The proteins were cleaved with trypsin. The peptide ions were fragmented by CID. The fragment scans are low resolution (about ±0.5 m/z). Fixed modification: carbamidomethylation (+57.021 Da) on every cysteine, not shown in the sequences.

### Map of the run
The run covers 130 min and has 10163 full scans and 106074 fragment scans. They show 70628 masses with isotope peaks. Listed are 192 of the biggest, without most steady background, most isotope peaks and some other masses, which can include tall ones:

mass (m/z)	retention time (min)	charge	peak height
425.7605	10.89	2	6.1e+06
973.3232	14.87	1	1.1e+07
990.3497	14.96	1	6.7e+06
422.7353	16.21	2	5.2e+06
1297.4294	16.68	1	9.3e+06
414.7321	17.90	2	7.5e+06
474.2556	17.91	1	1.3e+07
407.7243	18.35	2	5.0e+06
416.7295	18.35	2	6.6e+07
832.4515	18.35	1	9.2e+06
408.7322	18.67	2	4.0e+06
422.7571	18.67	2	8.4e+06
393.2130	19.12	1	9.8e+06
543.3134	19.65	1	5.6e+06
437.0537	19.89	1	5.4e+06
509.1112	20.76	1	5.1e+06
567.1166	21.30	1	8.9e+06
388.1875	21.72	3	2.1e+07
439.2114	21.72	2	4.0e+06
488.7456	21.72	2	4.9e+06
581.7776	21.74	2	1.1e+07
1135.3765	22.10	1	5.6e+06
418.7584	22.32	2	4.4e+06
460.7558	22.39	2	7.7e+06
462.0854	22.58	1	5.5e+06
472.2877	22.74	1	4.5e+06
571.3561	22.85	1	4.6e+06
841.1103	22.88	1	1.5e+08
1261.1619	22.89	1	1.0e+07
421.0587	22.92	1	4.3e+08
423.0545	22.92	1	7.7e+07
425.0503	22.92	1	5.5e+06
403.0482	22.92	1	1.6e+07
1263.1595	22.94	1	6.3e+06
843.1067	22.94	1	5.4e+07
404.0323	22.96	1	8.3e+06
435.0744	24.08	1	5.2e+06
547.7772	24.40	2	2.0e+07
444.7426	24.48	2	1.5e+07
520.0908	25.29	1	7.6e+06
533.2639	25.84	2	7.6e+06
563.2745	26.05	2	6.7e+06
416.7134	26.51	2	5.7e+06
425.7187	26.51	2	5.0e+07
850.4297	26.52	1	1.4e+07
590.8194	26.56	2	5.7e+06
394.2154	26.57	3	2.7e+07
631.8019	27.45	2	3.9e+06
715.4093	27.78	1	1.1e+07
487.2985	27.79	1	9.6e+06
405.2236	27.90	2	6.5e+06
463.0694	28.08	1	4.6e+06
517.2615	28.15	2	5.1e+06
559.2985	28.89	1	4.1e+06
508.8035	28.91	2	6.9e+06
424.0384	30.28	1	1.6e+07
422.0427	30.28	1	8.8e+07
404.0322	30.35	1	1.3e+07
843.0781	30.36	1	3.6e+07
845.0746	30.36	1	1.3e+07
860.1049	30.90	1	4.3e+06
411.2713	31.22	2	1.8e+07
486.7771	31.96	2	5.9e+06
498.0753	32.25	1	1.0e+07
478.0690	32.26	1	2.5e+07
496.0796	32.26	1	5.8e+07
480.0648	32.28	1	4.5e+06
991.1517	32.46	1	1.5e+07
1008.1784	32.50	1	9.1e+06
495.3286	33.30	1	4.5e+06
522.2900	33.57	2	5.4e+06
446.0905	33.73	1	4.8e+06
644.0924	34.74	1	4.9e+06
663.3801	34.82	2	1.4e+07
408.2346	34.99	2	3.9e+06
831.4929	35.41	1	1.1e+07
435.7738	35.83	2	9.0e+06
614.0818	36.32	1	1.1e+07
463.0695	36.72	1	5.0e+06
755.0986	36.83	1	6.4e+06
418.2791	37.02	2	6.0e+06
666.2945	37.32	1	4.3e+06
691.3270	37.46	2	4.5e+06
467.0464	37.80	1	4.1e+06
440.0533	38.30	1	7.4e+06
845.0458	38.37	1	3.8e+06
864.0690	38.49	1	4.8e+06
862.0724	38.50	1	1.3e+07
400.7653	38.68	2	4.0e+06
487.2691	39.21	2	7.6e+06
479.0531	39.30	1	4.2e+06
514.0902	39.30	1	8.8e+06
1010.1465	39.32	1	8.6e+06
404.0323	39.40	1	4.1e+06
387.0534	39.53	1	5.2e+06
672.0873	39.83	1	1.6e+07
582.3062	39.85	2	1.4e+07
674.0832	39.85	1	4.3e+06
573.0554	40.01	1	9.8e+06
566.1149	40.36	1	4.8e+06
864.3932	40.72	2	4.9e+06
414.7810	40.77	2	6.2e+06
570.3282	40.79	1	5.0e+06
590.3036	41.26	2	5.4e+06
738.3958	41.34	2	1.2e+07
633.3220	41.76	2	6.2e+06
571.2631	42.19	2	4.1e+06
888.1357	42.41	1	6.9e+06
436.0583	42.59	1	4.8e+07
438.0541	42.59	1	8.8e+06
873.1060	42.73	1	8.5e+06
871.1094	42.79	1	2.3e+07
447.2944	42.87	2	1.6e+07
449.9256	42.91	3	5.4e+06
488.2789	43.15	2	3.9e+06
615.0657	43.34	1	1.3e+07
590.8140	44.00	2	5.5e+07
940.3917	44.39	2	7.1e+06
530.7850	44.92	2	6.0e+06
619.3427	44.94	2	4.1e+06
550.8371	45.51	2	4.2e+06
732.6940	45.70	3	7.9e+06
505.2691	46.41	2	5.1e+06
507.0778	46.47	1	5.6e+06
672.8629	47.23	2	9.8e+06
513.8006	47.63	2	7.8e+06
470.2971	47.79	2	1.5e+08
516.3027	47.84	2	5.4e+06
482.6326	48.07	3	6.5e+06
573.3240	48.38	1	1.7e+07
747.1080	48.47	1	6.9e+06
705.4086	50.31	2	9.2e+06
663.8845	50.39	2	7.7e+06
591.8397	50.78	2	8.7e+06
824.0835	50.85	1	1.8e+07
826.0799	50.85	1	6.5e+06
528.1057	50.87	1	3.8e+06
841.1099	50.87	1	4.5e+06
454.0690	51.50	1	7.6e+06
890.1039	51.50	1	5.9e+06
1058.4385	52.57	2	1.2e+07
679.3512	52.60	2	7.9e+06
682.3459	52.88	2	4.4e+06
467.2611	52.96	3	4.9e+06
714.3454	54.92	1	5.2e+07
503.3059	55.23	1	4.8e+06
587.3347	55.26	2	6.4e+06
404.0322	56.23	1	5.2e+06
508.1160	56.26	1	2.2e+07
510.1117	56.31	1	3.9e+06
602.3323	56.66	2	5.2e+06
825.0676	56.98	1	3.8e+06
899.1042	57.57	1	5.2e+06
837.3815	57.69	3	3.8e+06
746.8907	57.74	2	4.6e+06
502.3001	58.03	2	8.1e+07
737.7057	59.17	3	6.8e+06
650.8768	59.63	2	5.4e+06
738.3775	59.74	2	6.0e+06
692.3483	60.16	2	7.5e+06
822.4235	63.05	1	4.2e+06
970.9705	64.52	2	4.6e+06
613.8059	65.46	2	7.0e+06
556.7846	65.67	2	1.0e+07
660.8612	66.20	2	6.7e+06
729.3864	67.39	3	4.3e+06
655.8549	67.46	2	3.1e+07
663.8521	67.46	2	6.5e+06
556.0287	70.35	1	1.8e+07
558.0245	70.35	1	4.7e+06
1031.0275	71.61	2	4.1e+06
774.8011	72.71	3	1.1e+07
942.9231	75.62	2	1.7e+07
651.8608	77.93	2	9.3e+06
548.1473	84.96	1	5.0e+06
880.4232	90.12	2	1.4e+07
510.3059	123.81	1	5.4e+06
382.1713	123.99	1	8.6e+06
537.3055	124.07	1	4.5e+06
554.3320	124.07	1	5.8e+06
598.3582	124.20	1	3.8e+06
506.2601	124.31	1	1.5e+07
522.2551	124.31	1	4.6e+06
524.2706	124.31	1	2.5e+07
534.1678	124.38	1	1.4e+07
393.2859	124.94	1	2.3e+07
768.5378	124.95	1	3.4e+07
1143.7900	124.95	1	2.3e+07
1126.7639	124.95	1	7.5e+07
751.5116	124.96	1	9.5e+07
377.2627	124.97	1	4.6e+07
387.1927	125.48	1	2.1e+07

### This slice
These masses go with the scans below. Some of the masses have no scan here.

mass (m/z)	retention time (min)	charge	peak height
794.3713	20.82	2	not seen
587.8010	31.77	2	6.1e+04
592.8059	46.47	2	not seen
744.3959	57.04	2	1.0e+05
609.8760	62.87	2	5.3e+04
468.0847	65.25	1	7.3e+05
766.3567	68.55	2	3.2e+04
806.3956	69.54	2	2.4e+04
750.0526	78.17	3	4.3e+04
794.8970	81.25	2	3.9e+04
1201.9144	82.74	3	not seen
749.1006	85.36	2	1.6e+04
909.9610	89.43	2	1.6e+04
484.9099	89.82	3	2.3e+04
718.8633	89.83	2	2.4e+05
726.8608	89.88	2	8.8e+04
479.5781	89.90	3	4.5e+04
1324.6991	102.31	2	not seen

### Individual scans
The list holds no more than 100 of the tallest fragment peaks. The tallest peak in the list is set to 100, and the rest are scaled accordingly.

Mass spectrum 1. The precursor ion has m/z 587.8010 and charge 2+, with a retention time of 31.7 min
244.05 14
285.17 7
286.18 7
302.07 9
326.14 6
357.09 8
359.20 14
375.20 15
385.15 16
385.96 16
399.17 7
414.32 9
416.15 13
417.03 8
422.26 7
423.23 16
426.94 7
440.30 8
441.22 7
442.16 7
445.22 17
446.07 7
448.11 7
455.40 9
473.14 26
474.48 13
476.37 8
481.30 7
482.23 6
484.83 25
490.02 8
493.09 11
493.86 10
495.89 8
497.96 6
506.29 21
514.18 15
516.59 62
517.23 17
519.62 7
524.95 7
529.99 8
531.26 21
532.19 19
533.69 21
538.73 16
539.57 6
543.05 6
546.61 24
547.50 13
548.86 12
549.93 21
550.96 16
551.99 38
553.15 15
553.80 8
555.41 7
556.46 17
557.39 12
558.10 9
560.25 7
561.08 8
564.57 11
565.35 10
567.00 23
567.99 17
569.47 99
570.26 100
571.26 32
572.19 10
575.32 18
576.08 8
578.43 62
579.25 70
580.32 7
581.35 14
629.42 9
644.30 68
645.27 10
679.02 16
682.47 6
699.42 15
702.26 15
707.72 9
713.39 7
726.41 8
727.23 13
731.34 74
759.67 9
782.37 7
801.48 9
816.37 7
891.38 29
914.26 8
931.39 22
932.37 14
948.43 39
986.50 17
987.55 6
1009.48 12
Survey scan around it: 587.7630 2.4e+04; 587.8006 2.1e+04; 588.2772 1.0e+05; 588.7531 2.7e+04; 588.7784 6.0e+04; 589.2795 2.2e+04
Assignment: TSTDAIIGGDPK
Confidence: very strong
Competing matches: none
Annotation:
244.05	y2
359.20	y3
399.17	y4-NH3
416.15	y4
448.11	a5
473.14	y5
579.25	precursor-H2O^2+
682.47	y7-NH3
699.42	y7
702.26	b7
816.37	b9
931.39	b10
932.37	b10 iso1
986.50	y10
987.55	y10 iso1

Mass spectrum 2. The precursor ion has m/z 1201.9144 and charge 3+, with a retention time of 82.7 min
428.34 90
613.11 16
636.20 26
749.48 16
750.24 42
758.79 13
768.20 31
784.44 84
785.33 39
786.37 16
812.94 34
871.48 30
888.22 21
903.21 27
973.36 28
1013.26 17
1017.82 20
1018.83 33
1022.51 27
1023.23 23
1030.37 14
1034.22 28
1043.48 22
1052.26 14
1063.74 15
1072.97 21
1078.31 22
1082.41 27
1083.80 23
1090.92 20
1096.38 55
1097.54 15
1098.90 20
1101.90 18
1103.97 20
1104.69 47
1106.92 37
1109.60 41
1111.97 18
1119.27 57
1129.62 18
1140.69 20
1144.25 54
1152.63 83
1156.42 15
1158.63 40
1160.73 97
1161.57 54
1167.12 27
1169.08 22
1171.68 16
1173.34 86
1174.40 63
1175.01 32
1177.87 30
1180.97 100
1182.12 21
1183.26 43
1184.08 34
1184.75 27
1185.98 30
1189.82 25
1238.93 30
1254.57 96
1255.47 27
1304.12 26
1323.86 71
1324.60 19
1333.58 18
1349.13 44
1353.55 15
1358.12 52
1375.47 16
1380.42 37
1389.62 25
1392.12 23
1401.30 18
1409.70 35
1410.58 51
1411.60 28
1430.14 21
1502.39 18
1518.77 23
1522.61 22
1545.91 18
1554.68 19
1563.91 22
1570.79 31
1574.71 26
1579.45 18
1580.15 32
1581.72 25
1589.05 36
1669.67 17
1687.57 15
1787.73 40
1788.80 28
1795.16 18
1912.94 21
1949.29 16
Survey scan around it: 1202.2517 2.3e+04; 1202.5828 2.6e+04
Assignment: GPASSSNALPDVAFGDTTVIDDALTETSSPTSAPVGR
Confidence: strong
Competing matches: none
Annotation:
428.34	y4
784.44	y8
871.48	y9
1096.38	b12
1097.54	b12 iso1
1101.90	b23^2+
1254.57	y25^2+
1304.12	y26^2+
1323.86	b27^2+
1353.55	b15-H2O
1358.12	b28-H2O^2+
1410.58	b29^2+ or y28^2+
1502.39	y30^2+
1787.73	b19
1788.80	b19 iso1

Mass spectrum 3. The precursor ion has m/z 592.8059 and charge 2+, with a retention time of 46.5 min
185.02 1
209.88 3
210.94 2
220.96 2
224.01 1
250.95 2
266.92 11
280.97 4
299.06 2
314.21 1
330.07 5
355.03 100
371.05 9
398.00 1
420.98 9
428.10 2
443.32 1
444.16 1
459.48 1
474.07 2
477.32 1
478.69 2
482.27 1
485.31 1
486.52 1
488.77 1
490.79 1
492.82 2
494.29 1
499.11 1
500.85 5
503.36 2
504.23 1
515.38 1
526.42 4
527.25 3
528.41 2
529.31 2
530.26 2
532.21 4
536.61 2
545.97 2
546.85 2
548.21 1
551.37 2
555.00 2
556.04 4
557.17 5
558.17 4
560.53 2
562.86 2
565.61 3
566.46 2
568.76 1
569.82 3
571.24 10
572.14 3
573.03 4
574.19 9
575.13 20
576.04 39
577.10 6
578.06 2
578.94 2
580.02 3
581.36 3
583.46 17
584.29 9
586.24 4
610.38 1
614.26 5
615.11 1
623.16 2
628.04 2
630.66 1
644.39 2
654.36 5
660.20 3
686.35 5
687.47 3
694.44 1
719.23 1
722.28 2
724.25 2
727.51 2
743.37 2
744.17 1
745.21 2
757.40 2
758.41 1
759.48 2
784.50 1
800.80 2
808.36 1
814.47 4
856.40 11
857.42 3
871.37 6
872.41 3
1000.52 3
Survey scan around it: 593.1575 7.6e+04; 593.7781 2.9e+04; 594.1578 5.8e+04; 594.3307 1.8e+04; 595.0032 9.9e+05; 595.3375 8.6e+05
Assignment: IAEGGADPWLR
Confidence: strong
Competing matches: none
Annotation:
371.05	b4
500.85	y9^2+
571.24	y4
572.14	y4 iso1
583.46	precursor-H2O^2+
586.24	a7
614.26	b7
615.11	b7 iso1
686.35	y5
814.47	y7
871.37	y8
872.41	y8 iso1
1000.52	y9

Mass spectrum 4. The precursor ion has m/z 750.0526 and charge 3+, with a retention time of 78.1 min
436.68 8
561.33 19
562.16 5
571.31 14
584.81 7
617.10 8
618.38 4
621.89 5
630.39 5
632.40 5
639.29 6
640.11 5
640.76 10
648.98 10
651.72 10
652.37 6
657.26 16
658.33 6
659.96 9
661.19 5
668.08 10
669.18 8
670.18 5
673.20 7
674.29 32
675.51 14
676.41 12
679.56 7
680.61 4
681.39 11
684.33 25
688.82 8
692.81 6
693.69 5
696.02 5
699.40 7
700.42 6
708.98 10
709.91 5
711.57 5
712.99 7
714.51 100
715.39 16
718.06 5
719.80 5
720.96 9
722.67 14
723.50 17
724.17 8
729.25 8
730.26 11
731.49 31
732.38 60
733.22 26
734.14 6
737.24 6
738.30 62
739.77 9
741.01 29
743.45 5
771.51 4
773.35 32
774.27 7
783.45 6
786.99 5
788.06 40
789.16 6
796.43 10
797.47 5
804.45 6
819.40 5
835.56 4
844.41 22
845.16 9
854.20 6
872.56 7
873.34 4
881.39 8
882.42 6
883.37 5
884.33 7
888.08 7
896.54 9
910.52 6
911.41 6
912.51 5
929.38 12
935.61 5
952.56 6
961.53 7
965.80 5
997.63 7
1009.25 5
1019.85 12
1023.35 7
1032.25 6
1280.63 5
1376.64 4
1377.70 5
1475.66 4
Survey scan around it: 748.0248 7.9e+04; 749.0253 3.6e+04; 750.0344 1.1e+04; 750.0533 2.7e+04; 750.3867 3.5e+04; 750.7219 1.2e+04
Assignment: TLLESIFNNTGGEVVIDQNGK
Confidence: weak
Competing matches: TLLESIFNNTGGEVVINQDGK [weak]
Annotation for the leading candidate:
436.68	y8^2+
561.33	y5
562.16	y5 iso1
639.29	b6-H2O
657.26	b6 or y6-NH3
674.29	y6
688.82	b13^2+
722.67	y14^2+
729.25	b14-H2O^2+
738.30	b14^2+
773.35	y7
774.27	y7 iso1
788.06	b15^2+
796.43	y15^2+
804.45	b7
872.56	y8
896.54	y17^2+
1376.64	b13
1475.66	b14

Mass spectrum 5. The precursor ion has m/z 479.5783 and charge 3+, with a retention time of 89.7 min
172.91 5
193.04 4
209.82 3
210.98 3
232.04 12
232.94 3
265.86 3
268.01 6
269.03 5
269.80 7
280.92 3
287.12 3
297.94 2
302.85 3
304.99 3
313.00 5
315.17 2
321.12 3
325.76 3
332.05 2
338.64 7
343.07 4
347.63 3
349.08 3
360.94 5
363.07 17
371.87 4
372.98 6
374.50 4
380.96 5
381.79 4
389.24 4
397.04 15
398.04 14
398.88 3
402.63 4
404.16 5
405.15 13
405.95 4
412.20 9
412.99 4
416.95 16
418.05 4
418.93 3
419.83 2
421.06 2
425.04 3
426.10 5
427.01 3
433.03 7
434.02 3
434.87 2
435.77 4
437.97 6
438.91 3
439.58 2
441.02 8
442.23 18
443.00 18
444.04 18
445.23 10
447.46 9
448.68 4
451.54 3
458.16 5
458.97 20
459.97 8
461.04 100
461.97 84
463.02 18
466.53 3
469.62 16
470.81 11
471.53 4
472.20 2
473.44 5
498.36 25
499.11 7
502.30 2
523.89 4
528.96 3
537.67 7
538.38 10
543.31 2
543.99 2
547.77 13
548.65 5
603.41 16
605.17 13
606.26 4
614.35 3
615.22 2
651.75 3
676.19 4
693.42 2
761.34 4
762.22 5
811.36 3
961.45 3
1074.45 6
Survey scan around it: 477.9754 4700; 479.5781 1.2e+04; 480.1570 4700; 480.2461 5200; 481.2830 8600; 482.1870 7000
Assignment: GGDLVTAFAELMGR
Confidence: very strong
Competing matches: none
Annotation:
232.04	y2
343.07	b4
363.07	y3
412.20	y7^2+
416.95	b9^2+
442.23	b5
447.46	y8^2+
498.36	y9^2+
543.31	b6
547.77	y10^2+
603.41	b12^2+
605.17	y5
606.26	y5 iso1
614.35	b7
676.19	y6
761.34	b8
961.45	b10
1074.45	b11

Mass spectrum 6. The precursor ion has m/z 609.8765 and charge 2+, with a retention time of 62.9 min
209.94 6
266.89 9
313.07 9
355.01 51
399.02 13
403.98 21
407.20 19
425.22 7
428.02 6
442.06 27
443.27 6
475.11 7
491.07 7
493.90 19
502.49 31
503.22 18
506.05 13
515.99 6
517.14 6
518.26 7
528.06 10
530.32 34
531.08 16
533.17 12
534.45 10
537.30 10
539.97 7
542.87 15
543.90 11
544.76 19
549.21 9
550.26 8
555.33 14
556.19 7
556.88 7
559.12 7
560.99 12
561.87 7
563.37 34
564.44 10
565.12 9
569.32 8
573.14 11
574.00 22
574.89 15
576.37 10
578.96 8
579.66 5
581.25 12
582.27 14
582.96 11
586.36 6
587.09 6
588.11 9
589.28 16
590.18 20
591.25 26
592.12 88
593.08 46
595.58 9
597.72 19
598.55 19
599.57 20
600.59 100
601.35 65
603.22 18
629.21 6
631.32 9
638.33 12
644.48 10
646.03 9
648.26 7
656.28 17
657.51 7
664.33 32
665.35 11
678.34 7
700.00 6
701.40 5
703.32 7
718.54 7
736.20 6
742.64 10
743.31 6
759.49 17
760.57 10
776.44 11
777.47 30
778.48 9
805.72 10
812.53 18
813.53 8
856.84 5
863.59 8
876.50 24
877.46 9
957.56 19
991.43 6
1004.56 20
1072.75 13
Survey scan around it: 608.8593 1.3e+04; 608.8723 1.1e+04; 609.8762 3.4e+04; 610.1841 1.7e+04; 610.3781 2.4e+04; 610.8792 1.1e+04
Assignment: LTQVLTGVFLK
Confidence: very strong
Competing matches: none
Annotation:
407.20	y3
425.22	b4-NH3
537.30	b5-H2O
555.33	b5
556.19	b5 iso1
563.37	y5
564.44	y5 iso1
600.59	precursor-H2O^2+
638.33	b6-H2O
656.28	b6
664.33	y6
665.35	y6 iso1
777.47	y7
778.48	y7 iso1
812.53	b8
813.53	b8 iso1
876.50	y8
877.46	y8 iso1
1004.56	y9

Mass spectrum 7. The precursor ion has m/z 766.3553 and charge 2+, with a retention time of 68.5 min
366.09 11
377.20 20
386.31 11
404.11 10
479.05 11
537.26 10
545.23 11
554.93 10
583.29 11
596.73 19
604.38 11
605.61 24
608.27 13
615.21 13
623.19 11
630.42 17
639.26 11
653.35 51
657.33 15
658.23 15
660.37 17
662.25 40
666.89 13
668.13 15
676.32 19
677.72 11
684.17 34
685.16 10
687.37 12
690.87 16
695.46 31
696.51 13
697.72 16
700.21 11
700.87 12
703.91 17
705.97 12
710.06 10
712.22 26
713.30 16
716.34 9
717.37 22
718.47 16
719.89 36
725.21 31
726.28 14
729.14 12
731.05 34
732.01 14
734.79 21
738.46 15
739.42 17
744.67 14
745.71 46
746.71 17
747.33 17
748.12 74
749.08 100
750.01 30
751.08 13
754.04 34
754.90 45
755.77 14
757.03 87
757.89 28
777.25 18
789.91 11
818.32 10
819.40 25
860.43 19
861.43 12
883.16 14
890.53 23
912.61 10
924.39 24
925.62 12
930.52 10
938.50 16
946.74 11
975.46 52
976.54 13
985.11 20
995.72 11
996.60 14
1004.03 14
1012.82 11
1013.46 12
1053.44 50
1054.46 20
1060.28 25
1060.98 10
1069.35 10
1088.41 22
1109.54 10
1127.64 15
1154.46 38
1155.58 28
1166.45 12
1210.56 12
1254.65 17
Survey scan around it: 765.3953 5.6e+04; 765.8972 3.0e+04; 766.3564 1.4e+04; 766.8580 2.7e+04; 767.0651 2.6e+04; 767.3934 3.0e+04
Assignment: FAFIEFTDEEGAR
Confidence: very weak
Competing matches: none
Annotation:
366.09	b3
608.27	b5
676.32	y6
757.03	precursor-H2O^2+
777.25	y7
924.39	y8
1053.44	y9
1054.46	y9 iso1
1166.45	y10

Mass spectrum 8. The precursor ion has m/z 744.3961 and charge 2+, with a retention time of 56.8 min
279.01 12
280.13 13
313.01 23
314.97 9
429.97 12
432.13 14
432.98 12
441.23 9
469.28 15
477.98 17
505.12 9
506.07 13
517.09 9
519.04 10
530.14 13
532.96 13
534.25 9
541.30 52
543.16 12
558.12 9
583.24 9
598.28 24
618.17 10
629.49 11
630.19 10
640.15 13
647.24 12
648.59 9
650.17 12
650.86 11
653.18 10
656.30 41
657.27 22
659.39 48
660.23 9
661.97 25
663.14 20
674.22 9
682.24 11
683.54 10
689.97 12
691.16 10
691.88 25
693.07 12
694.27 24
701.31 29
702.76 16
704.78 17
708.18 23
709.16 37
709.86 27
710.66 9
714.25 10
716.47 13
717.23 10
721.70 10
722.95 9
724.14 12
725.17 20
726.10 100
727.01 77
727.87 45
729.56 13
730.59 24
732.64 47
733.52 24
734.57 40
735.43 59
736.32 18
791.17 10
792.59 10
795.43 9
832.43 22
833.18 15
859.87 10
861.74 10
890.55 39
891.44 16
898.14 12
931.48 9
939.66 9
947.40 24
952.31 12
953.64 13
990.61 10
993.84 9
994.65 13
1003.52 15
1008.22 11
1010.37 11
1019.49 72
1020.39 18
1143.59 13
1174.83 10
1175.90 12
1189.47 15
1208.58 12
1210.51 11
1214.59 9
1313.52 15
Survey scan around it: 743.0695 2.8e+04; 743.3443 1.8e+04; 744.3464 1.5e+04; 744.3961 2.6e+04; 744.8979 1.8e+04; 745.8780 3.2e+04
Assignment: AVQGIEFSDPVAVR
Confidence: very strong
Competing matches: none
Annotation:
441.23	a5
469.28	b5
541.30	y5
598.28	b6
656.30	y6
657.27	y6 iso1
659.39	y12^2+
709.16	y13^2+
735.43	precursor-H2O^2+
832.43	b8
890.55	y8
891.44	y8 iso1
947.40	b9
1019.49	y9
1020.39	y9 iso1
1143.59	b11
1214.59	b12

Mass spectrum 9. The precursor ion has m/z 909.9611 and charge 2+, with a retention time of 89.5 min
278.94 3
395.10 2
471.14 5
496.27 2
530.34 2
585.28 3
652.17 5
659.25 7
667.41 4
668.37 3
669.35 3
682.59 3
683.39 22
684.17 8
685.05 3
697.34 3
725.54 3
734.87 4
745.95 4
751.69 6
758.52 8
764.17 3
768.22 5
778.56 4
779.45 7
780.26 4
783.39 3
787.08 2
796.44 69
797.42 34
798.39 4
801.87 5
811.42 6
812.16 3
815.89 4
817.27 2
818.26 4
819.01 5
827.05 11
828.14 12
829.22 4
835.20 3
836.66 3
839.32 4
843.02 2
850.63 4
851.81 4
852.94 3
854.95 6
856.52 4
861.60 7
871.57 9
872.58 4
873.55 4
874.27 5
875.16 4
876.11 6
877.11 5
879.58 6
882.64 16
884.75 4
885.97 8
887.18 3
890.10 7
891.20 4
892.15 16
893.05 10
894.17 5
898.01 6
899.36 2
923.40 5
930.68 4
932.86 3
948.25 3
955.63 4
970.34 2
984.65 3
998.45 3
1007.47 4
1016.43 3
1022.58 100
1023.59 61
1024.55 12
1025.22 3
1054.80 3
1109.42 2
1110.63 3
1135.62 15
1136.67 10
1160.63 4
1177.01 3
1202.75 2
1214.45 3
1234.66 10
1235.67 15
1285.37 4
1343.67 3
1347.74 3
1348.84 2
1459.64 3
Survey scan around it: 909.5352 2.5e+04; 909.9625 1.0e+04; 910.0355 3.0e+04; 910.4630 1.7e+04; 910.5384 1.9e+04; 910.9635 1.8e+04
Assignment: EDVSGEM[Oxidation]ALLVEGLGVGK
Confidence: strong
Competing matches: none
Annotation:
530.34	y6
758.52	y8
764.17	b7
817.27	b8-H2O
835.20	b8
871.57	y9
872.58	y9 iso1
984.65	y10
1160.63	b11
1202.75	y12
1459.64	b14

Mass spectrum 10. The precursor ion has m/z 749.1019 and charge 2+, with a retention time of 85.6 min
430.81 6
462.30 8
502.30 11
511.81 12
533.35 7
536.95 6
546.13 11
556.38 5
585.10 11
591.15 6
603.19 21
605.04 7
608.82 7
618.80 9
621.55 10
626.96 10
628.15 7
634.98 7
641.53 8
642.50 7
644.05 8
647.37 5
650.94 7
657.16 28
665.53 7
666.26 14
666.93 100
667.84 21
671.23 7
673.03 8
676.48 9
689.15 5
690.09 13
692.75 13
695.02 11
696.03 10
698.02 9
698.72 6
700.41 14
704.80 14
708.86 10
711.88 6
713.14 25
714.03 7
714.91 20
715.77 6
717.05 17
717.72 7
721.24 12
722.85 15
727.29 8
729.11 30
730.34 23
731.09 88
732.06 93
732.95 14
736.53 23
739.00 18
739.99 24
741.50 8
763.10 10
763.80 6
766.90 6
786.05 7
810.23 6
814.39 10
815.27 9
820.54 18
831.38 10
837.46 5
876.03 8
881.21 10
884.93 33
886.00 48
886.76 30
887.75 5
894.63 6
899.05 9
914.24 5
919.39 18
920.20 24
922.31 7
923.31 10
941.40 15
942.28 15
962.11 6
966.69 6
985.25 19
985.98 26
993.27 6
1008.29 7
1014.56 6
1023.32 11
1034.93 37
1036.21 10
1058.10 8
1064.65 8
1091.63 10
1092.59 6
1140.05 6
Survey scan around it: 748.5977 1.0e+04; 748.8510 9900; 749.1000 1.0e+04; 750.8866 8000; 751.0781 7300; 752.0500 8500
Assignment: none found

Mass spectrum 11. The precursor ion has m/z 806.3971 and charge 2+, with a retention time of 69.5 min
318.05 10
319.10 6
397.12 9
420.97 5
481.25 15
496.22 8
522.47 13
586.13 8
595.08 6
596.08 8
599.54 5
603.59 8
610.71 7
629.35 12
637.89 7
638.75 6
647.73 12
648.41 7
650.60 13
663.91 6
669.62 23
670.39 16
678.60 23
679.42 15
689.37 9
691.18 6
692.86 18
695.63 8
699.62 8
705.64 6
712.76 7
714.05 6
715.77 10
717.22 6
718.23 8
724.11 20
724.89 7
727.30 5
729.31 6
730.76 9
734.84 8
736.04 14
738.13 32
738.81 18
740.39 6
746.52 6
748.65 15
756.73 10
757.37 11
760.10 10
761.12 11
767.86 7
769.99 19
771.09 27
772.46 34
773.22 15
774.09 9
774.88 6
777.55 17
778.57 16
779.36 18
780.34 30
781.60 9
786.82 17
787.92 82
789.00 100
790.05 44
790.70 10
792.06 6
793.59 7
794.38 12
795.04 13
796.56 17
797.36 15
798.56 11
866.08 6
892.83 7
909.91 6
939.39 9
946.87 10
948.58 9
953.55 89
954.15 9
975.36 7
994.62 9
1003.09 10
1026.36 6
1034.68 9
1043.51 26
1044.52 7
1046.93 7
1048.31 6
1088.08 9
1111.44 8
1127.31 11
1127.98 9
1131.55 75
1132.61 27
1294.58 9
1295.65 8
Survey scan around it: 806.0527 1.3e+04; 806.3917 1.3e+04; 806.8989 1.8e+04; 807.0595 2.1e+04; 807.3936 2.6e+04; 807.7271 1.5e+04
Assignment: MWYPVYSPLVNDK
Confidence: strong
Competing matches: none
Annotation:
318.05	b2
481.25	b3
772.46	y7
1034.68	y9
1131.55	y10
1132.61	y10 iso1
1294.58	y11
1295.65	y11 iso1

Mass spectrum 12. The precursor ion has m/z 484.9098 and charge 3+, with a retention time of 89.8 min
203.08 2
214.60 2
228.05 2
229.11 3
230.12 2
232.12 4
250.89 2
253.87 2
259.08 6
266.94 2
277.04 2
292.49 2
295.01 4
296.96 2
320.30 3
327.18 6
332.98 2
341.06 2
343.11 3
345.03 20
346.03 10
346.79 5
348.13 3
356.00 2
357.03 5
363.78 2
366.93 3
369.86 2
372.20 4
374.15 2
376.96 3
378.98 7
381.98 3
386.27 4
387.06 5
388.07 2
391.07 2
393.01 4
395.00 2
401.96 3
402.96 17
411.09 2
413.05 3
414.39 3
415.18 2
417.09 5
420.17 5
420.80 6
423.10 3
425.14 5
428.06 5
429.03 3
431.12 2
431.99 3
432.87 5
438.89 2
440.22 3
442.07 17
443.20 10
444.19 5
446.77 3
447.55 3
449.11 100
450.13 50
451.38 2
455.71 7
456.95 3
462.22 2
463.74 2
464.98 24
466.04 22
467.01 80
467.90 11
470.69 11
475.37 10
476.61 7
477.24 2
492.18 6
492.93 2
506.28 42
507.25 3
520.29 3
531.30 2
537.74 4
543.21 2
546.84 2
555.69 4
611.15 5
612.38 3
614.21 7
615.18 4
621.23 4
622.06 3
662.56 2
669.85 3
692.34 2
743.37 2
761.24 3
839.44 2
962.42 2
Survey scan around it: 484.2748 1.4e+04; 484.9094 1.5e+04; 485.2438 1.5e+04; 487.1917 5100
Compared with scan 5, this peptide measures about 15.99 Da heavier. Recurring here: scan 5's b4, b5, b6, b7, b8 and y2. Moved by the same mass, divided by the ion's charge: that scan's y3 to 378.98, y5 to 621.23, y6 to 692.34, y9^2+ to 506.28.
Assignment: GGDLVTAFAELM[Oxidation]GR
Confidence: very strong
Competing matches: none
Annotation:
232.12	y2
343.11	b4
378.98	y3
442.07	b5
492.18	y4
506.28	y9^2+
543.21	b6
614.21	b7
621.23	y5
692.34	y6
761.24	b8
839.44	y7

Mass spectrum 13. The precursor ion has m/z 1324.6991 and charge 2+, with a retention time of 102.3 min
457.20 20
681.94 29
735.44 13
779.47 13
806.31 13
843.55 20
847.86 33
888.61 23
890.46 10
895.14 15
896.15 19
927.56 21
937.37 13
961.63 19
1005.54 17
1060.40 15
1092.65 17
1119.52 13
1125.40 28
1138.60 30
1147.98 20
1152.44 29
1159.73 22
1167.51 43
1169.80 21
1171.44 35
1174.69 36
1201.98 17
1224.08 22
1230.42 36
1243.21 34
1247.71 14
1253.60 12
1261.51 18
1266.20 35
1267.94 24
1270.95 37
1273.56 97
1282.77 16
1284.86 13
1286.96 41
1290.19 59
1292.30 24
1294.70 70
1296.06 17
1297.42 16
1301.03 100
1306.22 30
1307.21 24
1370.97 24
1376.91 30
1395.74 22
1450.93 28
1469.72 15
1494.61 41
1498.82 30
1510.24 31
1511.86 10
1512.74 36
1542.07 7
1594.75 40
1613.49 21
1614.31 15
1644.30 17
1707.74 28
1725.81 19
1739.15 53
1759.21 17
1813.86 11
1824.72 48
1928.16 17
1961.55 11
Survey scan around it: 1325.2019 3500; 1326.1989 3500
Assignment: IAAVPSSVVVLTEETFDSVVLDETK
Confidence: strong
Competing matches: none
Annotation:
890.46	y8
1005.54	y9
1147.98	y21^2+
1152.44	y10
1253.60	y11
1395.74	b14
1511.86	y13
1707.74	y15-H2O
1725.81	y15
1824.72	y16

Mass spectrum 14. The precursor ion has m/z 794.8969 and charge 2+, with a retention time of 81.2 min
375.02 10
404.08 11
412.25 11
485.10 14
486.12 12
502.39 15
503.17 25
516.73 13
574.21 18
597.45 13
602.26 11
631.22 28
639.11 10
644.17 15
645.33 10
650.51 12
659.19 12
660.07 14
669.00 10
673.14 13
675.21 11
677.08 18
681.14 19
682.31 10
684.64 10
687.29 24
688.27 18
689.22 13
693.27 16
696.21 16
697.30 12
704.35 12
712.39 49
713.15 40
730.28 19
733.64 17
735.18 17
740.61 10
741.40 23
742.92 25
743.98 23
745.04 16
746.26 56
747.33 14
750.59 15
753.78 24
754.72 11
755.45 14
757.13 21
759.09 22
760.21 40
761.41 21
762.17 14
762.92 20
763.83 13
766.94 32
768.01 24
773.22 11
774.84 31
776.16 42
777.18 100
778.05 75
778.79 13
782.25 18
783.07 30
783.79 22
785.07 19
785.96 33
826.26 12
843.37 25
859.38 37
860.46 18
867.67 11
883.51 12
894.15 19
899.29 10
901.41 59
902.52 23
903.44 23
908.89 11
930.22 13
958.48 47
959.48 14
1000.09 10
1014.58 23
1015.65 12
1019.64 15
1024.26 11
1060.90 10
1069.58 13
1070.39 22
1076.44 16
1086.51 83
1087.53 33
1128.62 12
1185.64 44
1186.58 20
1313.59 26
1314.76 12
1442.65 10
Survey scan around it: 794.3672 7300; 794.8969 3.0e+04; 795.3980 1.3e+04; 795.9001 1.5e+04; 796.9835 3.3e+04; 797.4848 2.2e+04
Assignment: CDGAVQVLDELLEK
Confidence: very strong
Competing matches: none
Annotation:
404.08	b4
485.10	b5-H2O
502.39	y4
503.17	b5
631.22	b6 or y5
730.28	b7
746.26	y6
747.33	y6 iso1
785.96	precursor-H2O^2+
843.37	b8
859.38	y7
860.46	y7 iso1
958.48	y8
959.48	y8 iso1
1070.39	b10-NH3
1086.51	y9
1087.53	y9 iso1
1185.64	y10
1186.58	y10 iso1
1313.59	b12 or y12
1442.65	b13

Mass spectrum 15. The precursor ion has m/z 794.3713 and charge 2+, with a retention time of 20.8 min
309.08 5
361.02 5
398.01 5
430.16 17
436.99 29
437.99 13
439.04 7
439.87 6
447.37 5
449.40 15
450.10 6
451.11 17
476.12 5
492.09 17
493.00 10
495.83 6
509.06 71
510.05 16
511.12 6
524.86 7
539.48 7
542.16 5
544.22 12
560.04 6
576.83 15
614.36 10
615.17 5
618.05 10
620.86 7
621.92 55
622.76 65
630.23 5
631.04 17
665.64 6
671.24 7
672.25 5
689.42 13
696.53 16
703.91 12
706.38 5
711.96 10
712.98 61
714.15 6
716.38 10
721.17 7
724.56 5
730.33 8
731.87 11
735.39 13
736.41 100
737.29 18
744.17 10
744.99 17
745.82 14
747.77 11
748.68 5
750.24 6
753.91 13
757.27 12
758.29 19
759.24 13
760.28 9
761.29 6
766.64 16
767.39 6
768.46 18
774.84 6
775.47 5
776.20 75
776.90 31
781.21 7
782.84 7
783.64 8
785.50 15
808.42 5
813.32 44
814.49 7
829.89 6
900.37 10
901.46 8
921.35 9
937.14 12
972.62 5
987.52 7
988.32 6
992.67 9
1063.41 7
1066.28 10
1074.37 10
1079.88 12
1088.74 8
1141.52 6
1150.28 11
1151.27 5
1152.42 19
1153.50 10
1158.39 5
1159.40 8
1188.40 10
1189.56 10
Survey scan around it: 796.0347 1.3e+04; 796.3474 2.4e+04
Assignment: ADAAANSSSPTANPASR
Confidence: very strong
Competing matches: none
Annotation:
430.16	y4
544.22	y5
671.24	b8-NH3
716.38	y7
757.27	b9-H2O
758.29	b9-NH3
775.47	b9
785.50	precursor-H2O^2+
813.32	y8
814.49	y8 iso1
900.37	y9
901.46	y9 iso1
987.52	y10
1074.37	y11
1141.52	b13-NH3
1158.39	b13
1188.40	y12

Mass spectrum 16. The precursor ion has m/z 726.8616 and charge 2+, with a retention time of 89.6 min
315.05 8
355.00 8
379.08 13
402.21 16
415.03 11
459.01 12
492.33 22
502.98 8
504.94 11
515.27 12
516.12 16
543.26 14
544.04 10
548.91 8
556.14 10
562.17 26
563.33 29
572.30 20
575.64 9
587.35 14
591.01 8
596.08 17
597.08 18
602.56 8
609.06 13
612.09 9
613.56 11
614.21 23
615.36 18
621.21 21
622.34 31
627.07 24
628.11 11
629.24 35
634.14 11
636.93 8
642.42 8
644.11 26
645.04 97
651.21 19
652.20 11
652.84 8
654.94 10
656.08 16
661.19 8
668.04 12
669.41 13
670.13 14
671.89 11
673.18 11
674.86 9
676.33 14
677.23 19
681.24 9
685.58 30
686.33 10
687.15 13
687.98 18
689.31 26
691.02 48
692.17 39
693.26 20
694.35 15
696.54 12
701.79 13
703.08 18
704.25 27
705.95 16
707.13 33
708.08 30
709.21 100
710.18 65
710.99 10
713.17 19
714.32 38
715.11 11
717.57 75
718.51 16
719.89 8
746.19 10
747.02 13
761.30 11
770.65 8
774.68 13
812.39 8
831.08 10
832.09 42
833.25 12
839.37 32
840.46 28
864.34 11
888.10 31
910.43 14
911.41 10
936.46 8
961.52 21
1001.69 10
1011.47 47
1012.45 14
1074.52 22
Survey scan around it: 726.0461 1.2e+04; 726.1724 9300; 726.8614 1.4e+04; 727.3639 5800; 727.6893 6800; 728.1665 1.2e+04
Same neutral mass as scan 12, in a different charge state and at about the same time. Shared peaks include that scan's b6, b7, b8, y3, y4, y5 and y7.
Assignment: GGDLVTAFAELM[Oxidation]GR
Confidence: very strong
Competing matches: none
Annotation:
315.05	a4
379.08	y3
492.33	y4
543.26	b6
614.21	b7
621.21	y5
717.57	precursor-H2O^2+
761.30	b8
839.37	y7
910.43	y8
911.41	y8 iso1
1011.47	y9
1012.45	y9 iso1
1074.52	b11

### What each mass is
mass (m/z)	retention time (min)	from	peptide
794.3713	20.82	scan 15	ADAAANSSSPTANPASR
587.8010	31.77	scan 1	TSTDAIIGGDPK
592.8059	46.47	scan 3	IAEGGADPWLR
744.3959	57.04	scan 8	AVQGIEFSDPVAVR
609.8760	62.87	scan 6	LTQVLTGVFLK
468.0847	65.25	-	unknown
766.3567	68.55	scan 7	FAFIEFTDEEGAR (only a guess)
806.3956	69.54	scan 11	MWYPVYSPLVNDK
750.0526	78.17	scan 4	TLLESIFNNTGGEVVIDQNGK (only a guess)
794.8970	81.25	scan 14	CDGAVQVLDELLEK
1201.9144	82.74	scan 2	GPASSSNALPDVAFGDTTVIDDALTETSSPTSAPVGR
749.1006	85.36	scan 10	unknown
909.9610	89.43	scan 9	EDVSGEM[Oxidation]ALLVEGLGVGK
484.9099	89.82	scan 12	GGDLVTAFAELM[Oxidation]GR
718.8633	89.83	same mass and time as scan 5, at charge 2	GGDLVTAFAELMGR
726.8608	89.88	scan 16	GGDLVTAFAELM[Oxidation]GR
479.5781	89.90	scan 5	GGDLVTAFAELMGR
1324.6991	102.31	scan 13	IAAVPSSVVVLTEETFDSVVLDETK